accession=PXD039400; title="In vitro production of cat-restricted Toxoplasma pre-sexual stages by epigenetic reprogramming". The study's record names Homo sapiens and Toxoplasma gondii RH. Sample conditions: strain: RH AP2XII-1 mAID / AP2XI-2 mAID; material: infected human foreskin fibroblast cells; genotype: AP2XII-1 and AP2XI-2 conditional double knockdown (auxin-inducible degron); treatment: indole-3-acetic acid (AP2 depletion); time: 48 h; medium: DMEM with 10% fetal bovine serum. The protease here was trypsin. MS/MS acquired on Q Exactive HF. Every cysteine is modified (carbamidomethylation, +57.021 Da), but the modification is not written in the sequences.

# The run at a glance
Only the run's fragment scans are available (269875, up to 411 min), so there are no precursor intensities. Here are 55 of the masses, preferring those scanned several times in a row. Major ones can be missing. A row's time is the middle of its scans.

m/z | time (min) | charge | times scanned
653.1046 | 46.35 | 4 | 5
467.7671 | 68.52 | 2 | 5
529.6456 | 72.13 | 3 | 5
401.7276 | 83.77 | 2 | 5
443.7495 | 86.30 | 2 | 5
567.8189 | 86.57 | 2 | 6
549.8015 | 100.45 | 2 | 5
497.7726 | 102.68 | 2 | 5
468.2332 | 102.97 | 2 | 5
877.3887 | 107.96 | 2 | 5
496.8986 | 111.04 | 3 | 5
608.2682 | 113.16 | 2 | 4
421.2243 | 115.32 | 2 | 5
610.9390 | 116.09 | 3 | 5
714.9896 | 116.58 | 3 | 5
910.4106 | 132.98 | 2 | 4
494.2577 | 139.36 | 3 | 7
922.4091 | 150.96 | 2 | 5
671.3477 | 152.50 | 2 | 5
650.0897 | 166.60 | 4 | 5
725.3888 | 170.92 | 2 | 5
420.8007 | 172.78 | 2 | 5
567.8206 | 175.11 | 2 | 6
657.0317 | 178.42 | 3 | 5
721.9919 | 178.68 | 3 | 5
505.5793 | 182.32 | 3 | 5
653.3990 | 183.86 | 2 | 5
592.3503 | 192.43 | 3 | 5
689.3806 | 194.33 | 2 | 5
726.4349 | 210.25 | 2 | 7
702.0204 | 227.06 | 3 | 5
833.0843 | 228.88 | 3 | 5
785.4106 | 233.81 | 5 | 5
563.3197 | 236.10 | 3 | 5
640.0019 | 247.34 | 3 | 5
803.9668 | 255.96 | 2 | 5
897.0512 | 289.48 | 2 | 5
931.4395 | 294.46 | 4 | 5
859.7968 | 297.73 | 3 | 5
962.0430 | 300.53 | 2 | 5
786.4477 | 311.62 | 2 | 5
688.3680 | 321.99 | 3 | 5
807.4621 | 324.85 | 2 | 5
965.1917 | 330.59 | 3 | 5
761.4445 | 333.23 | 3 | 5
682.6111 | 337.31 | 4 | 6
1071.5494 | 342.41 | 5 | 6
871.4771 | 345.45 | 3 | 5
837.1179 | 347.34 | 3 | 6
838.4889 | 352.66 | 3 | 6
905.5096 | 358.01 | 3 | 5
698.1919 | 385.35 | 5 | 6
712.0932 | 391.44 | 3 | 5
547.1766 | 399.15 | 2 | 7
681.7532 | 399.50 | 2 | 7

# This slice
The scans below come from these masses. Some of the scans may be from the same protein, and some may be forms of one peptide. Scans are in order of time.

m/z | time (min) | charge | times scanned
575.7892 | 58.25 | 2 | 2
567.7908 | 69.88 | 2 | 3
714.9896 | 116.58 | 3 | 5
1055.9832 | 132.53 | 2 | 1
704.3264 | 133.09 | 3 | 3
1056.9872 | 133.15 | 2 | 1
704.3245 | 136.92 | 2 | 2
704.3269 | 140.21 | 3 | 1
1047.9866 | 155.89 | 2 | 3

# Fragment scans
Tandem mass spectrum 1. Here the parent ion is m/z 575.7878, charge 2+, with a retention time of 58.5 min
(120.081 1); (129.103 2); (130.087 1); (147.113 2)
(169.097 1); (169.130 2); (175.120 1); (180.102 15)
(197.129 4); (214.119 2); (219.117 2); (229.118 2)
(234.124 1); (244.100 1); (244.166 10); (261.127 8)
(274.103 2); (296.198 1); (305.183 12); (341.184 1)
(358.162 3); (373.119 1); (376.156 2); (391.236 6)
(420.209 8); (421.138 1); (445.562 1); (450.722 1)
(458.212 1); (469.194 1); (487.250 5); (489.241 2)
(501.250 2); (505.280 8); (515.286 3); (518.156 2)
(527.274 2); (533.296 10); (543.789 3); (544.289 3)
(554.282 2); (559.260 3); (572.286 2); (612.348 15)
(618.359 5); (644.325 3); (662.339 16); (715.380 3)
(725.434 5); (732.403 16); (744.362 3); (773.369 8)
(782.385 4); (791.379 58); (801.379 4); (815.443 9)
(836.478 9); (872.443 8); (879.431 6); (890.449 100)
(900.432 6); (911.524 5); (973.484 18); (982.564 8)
Proposed peptide: LM[Oxidation]VEELDGTK
Reliability: confident, 99%
Annotated peaks: y1-H2O (129.10), y1-NH3 (130.09), y1 (147.11), b2-CH4SO (197.13), int(VE) (229.12), b2 (261.13), b3-CH4SO (296.20), y3 (305.18), int(VEE) (358.16), int(M[Oxidation]VE) (376.16), y4 (420.21), b4 (489.24), y5-H2O (515.29), y5 (533.30), precursor-CH4SO(2+) (543.79), precursor-CH4SO(2+) M+1 (544.29), b5-CH4SO (554.28), y6-H2O (644.33), y6 (662.34), y7-H2O (773.37), y7 (791.38), y8-H2O (872.44), y8 (890.45), y9-CH4SO (973.48)
Looks chimeric with: SGEM[Oxidation]NLNFPK, 2+, precursor 576.78. Ions: y2 (244.17), b3 (274.10), y3 (391.24), b4 (421.14), y4 (505.28), y5 (618.36), y6 (732.40)

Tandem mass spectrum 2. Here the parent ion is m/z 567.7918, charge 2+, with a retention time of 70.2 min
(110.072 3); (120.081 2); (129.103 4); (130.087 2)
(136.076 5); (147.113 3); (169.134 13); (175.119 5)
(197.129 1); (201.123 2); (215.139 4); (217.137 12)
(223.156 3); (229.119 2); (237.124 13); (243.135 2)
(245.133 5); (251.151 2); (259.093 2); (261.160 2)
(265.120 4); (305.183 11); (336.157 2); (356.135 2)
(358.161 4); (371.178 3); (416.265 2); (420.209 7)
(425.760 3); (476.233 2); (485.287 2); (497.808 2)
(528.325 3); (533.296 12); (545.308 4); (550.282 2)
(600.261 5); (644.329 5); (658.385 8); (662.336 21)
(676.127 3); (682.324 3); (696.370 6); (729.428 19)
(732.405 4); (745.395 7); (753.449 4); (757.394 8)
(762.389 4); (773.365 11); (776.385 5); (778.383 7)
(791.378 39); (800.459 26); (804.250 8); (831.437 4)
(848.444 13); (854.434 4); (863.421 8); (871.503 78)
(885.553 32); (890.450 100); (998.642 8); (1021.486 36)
Relative to scan 1, the neutral mass is about 15.99 Da lighter. The peaks in common include scan 1's y1, y3, y4, y5, y6, y7 and y8. Moved by the same mass: scan 1's b2 to 245.13.
Proposed peptide: LMVEELDGTK
Reliability: confident, 99%
Annotated peaks: y1-H2O (129.10), y1-NH3 (130.09), y1 (147.11), int(VE-CO) (201.12), int(EL-CO) (215.14), a2 (217.14), int(VE) (229.12), int(EL) (243.14), b2 (245.13), int(EE) (259.09), y3 (305.18), int(VEE) (358.16), y4 (420.21), y5 (533.30), y6-H2O (644.33), y6 (662.34), y7-H2O (773.37), y7 (791.38), y8 (890.45), y9 (1021.49)

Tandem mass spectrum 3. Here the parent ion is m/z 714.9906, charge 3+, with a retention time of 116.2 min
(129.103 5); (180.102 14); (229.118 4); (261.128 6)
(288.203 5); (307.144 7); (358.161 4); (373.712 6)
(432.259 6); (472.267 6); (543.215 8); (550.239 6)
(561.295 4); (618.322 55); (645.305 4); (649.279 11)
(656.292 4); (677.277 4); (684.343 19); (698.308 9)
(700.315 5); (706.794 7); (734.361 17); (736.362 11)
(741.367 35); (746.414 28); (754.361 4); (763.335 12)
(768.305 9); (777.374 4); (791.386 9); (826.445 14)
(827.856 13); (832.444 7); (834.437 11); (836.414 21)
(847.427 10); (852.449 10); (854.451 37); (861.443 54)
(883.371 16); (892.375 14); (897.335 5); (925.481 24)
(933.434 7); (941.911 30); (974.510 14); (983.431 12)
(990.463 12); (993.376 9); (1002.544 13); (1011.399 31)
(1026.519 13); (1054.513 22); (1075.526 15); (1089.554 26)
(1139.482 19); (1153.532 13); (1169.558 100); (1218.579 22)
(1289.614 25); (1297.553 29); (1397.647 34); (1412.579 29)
Against scan 1, this peptide measures about 992.39 Da heavier. The peaks in common include that scan's b2. Shifted by that mass: scan 1's y1 to 1139.48 (y8 here), y3 to 1297.55 (y10 here), y4 to 1412.58 (y11 here).
Proposed peptide: LM[Oxidation]VEELDGTKNEW[Dioxidation]GWCK
Reliability: fairly confident, 85%
Could also be: something unlisted - doubtful, 15%
Annotated peaks: y1-H2O (129.10), b2 (261.13), y2 (307.14), int(VEE) (358.16), y4 (550.24), y10(2+) (649.28), y11(2+) (706.79), y12(2+) (763.34), y5 (768.31), y13(2+) (827.86), y14-H2O(2+) (883.37), y14(2+) (892.38), y15(2+) (941.91), y7-H2O (993.38), y7 (1011.40), y8 (1139.48), y10 (1297.55), y11 (1412.58)

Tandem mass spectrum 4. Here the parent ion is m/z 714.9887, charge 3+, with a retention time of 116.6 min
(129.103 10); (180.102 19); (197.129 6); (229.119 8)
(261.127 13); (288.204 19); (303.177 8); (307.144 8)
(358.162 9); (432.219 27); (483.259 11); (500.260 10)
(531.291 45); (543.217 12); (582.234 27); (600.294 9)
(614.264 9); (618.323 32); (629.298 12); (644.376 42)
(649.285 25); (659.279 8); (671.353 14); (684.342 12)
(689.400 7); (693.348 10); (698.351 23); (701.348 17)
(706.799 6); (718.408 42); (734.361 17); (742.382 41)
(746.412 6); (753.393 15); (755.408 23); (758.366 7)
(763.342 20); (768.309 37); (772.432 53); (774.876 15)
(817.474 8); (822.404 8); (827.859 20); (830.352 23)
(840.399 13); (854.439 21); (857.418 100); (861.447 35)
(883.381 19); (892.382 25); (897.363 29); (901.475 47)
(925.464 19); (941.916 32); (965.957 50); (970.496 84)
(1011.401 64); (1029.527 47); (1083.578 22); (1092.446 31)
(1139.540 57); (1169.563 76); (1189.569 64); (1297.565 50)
The same precursor as scan 3 and at about the same time. A modification may sit on another residue here, which would move the fragments between the two sites. Shared peaks include that scan's y7, y10, y10(2+), y11(2+), y12(2+), y13(2+), y14(2+) and y15(2+).
Proposed peptide: LM[Oxidation]VEELDGTKNEWGW[Dioxidation]CK
Reliability: fairly confident, 85%
Could also be: something unlisted - doubtful, 15%
Annotated peaks: y1-H2O (129.10), b2-CH4SO (197.13), b2 (261.13), y2 (307.14), int(VEE) (358.16), y4 (582.23), y10(2+) (649.29), y11(2+) (706.80), y12(2+) (763.34), y5 (768.31), y13(2+) (827.86), y14-H2O(2+) (883.38), y14(2+) (892.38), y6 (897.36), y15(2+) (941.92), y7 (1011.40), y10 (1297.57)

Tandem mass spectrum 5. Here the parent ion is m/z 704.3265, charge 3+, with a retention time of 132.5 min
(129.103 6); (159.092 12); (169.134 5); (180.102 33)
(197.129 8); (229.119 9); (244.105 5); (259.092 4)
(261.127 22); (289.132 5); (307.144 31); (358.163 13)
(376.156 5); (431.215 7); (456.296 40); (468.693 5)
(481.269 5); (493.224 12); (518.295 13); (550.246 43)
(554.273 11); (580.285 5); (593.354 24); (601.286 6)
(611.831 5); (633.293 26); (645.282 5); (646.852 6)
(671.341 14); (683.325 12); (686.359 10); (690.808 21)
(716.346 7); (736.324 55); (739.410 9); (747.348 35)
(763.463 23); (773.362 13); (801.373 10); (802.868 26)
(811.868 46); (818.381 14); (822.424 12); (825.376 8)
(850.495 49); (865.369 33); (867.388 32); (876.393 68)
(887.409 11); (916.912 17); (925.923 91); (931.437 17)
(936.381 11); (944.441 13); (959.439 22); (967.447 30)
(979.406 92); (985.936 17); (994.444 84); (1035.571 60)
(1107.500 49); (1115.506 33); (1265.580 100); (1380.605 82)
Against scan 4, this peptide measures about 31.99 Da lighter. The peaks in common include scan 4's b2 and y2. Moved by the same mass: that scan's y4 to 550.25, y5 to 736.32, y6 to 865.37, y7 to 979.41, y10 to 1265.58.
Proposed peptide: LM[Oxidation]VEELDGTKNEWGWCK
Reliability: confident, 99%
Annotated peaks: y1-H2O (129.10), imm W (159.09), b2-CH4SO (197.13), int(VE) (229.12), int(EE) (259.09), b2 (261.13), y2-H2O (289.13), y2 (307.14), int(VEE) (358.16), int(M[Oxidation]VE) (376.16), y3 (493.22), y4 (550.25), y10(2+) (633.29), y11(2+) (690.81), y5 (736.32), y12(2+) (747.35), y13-H2O(2+) (802.87), y13(2+) (811.87), y6 (865.37), y14-H2O(2+) (867.39), y14(2+) (876.39), y15-H2O(2+) (916.91), y15(2+) (925.92), y7 (979.41), y8 (1107.50), y10 (1265.58), y11 (1380.61)
Looks chimeric with: VGHHSTSDDSFQYRPSGELEAWGQSGIHPIAR, 5+, precursor 705.14. Ions: b4 (431.22), y4 (456.30), y5 (593.35), y7 (763.46), y8 (850.50), b9 (936.38), y10 (1035.57)

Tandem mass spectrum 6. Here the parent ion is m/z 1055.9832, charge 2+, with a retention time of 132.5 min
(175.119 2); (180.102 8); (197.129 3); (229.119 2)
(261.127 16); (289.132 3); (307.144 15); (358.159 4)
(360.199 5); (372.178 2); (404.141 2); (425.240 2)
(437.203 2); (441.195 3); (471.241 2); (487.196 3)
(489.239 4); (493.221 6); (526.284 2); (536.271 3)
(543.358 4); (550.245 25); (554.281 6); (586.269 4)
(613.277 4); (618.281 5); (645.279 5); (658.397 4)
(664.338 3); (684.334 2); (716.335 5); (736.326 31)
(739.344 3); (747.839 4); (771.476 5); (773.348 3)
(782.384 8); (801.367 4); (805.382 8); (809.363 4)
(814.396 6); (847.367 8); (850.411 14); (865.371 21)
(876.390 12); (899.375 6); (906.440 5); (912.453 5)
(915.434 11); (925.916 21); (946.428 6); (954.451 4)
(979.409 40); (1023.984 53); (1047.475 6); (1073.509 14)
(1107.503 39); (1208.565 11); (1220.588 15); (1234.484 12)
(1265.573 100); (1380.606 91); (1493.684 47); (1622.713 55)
The same neutral mass as scan 5, at another charge and at about the same time. Shared peaks include scan 5's y5, y6, y7, y8, y10, y11, y14(2+) and y15(2+).
Proposed peptide: LM[Oxidation]VEELDGTKNEWGWCK
Reliability: confident, 99%
Annotated peaks: b2-CH4SO (197.13), int(VE) (229.12), b2 (261.13), y2-H2O (289.13), y2 (307.14), int(VEE) (358.16), b3 (360.20), int(EEL) (372.18), int(GWC) (404.14), b4-CH4SO (425.24), int(NEWG) (487.20), b4 (489.24), y3 (493.22), y4 (550.25), b5-CH4SO (554.28), b5 (618.28), y5 (736.33), b14-NH3(2+) (801.37), y6-H2O (847.37), y6 (865.37), y14(2+) (876.39), y15(2+) (925.92), y7 (979.41), precursor-CH4SO(2+) (1023.98), precursor-NH3(2+) (1047.48), y8 (1107.50), y9 (1208.57), y10 (1265.57), y11 (1380.61), y12 (1493.68), y13 (1622.71)

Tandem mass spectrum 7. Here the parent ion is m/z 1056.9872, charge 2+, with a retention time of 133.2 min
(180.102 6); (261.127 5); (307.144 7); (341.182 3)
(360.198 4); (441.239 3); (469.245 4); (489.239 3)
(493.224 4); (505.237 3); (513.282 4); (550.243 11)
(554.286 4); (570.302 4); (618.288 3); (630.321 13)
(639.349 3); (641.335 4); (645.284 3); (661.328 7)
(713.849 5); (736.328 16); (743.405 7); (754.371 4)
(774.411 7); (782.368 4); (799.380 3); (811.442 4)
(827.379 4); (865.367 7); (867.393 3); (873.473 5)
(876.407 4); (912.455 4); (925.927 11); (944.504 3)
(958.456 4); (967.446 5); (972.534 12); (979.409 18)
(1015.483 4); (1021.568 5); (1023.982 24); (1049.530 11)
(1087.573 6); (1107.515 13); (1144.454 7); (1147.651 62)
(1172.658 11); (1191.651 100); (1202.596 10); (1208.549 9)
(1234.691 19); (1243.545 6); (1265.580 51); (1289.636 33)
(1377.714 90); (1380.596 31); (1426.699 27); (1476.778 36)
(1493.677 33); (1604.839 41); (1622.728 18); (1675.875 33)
Proposed peptide: LM[Oxidation]VEELDGTKNEWGWCK selected as M+2
Reliability: confident, 99%
Annotated peaks: b2 (261.13), y2 (307.14), b3 (360.20), b4 (489.24), y3 (493.22), y4 (550.24), b5-CH4SO (554.29), b5 (618.29), y5 (736.33), y6 (865.37), y14-H2O(2+) (867.39), y15(2+) (925.93), y7 (979.41), precursor-CH4SO(2+) (1023.98), y8 (1107.52), y9 (1208.55), y10 (1265.58), y11 (1380.60), y12 (1493.68), y13 (1622.73)

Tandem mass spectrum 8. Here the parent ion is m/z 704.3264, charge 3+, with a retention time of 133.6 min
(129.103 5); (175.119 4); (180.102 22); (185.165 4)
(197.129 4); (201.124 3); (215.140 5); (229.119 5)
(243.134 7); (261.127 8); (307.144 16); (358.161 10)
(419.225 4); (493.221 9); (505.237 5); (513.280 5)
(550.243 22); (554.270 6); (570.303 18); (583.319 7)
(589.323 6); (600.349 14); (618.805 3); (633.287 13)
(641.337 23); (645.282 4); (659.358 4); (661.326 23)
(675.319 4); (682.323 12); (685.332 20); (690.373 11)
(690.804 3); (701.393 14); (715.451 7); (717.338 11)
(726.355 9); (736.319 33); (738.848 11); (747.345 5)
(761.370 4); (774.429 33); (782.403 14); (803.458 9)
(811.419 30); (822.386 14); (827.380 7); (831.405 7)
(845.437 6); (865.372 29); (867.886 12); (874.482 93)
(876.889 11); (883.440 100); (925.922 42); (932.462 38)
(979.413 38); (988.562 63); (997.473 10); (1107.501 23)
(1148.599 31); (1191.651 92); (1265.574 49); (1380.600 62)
Same precursor as scan 5. The peaks in common include that scan's y7, y8, y10, y10(2+), y11, y11(2+), y12(2+) and y15(2+).
Proposed peptide: LM[Oxidation]VEELDGTKNEWGWCK
Reliability: confident, 99%
Annotated peaks: y1-H2O (129.10), b2-CH4SO (197.13), b2 (261.13), y2 (307.14), int(VEE) (358.16), y3 (493.22), y4 (550.24), y10(2+) (633.29), y11(2+) (690.80), y5 (736.32), y12(2+) (747.35), y6 (865.37), y14-NH3(2+) (867.89), y15(2+) (925.92), y7 (979.41), y8 (1107.50), y10 (1265.57), y11 (1380.60)

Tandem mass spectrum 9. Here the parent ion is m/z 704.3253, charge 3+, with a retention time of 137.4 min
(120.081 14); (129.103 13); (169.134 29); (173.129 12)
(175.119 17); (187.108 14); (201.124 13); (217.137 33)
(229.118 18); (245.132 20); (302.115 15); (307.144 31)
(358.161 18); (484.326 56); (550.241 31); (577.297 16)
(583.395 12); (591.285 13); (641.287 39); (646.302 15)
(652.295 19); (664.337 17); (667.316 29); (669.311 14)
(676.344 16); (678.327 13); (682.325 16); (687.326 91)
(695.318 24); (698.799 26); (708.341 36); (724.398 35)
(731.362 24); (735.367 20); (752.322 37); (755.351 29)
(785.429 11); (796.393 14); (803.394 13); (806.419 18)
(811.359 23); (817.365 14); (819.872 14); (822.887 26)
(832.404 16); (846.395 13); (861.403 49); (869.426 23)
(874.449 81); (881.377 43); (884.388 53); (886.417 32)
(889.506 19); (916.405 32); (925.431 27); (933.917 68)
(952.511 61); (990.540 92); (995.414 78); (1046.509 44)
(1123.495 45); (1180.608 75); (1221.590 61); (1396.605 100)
Compared with scan 2, the neutral mass is about 976.39 Da heavier. The peaks in common include that scan's b2. Moved by the same mass: scan 2's y1 to 1123.50 (y8 here), y4 to 1396.61 (y11 here).
Proposed peptide: LMVEELDGTKNEW[Oxidation]GWCK
Reliability: fairly confident, 85%
Could also be: LMVEELDGTKNEWGW[Oxidation]CK - doubtful, 5%
Annotated peaks (first sequence): y1-H2O (129.10), a2 (217.14), b2 (245.13), y2 (307.14), int(VEE) (358.16), y4 (550.24), y10(2+) (641.29), y11(2+) (698.80), y5 (752.32), y12(2+) (755.35), y13-NH3(2+) (811.36), y13(2+) (819.87), y6 (881.38), y14(2+) (884.39), y15(2+) (933.92), y7 (995.41), y8 (1123.50), y11 (1396.61)

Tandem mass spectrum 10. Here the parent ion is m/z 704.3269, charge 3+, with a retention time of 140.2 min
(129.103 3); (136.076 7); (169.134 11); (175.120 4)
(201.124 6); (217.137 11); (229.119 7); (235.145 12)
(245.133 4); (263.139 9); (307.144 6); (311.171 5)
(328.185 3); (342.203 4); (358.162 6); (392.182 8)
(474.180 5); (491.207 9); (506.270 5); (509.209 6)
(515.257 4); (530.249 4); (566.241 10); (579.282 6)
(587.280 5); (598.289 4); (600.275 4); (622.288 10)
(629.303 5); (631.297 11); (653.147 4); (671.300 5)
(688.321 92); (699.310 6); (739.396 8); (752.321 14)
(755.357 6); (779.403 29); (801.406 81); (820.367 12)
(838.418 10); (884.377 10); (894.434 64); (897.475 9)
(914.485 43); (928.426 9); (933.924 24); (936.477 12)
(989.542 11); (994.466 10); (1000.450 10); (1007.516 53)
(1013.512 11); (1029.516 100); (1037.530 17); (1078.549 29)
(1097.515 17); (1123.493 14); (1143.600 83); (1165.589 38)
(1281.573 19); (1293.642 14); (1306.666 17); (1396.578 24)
Proposed peptide: LMVEELDGTKNEWGW[Oxidation]CK
Reliability: tentative, 40%
Could also be: something unlisted - tentative, 60%
Annotated peaks: y1-H2O (129.10), a2 (217.14), b2 (245.13), y2 (307.14), y3-H2O (491.21), y4 (566.24), y5 (752.32), y12(2+) (755.36), y14(2+) (884.38), y15(2+) (933.92), y8 (1123.49), y10 (1281.57), y11 (1396.58)

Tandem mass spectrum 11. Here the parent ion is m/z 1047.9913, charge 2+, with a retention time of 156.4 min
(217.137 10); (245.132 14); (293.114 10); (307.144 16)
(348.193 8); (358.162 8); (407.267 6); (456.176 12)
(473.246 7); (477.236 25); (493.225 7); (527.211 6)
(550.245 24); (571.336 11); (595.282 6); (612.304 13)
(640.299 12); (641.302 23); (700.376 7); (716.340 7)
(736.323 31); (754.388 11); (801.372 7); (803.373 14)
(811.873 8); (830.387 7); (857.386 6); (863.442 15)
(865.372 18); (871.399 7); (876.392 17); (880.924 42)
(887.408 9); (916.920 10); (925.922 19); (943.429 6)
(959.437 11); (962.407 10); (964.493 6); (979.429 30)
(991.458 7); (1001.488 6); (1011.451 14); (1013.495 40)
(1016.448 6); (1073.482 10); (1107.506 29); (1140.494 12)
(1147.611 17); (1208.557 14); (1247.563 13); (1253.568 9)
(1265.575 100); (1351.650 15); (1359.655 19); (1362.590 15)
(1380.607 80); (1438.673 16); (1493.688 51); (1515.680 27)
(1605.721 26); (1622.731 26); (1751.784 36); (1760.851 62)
Against scan 6, the neutral mass is about 15.98 Da lighter. The peaks in common include that scan's y8, y9, y10, y11, y12, y13, y14(2+) and y15(2+). Moved by the same mass: scan 6's b4 to 473.25.
Proposed peptide: LMVEELDGTKNEWGWCK
Reliability: confident, 99%
Annotated peaks: a2 (217.14), b2 (245.13), y2 (307.14), int(VEE) (358.16), b4 (473.25), y3 (493.23), y4 (550.25), y5 (736.32), y13(2+) (811.87), y6 (865.37), y14(2+) (876.39), y15-H2O(2+) (916.92), y15(2+) (925.92), y16(2+) (991.46), y8 (1107.51), y9 (1208.56), y10-H2O (1247.56), y10 (1265.58), b12 (1359.66), y11-H2O (1362.59), y11 (1380.61), y12 (1493.69), y13-NH3 (1605.72), y13 (1622.73), y14 (1751.78)

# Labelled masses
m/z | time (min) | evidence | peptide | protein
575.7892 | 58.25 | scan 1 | LM[Oxidation]VEELDGTK | ENO2
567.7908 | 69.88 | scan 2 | LMVEELDGTK | ENO2
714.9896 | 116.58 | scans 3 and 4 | LM[Oxidation]VEELDGTKNEW[Dioxidation]GWCK | ENO2
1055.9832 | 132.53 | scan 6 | LM[Oxidation]VEELDGTKNEWGWCK | ENO2
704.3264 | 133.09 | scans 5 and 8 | LM[Oxidation]VEELDGTKNEWGWCK | ENO2
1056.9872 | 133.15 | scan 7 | LM[Oxidation]VEELDGTKNEWGWCK selected as M+2 | ENO2
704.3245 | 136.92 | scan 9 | LMVEELDGTKNEW[Oxidation]GWCK (site uncertain) | ENO2
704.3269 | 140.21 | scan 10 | LMVEELDGTKNEWGW[Oxidation]CK (only a guess) | ENO2, if the peptide is right
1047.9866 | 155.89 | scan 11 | LMVEELDGTKNEWGWCK | ENO2

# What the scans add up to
- Scans 1, 2, 3, 4, 5, 6, 7, 8, 9 and 11: 2 peptides of Enolase 2 (ENO2, Q9BPL7, Toxoplasma gondii). These scans cover residues 92-108 of its 444 residues. Scan 10 may belong here too.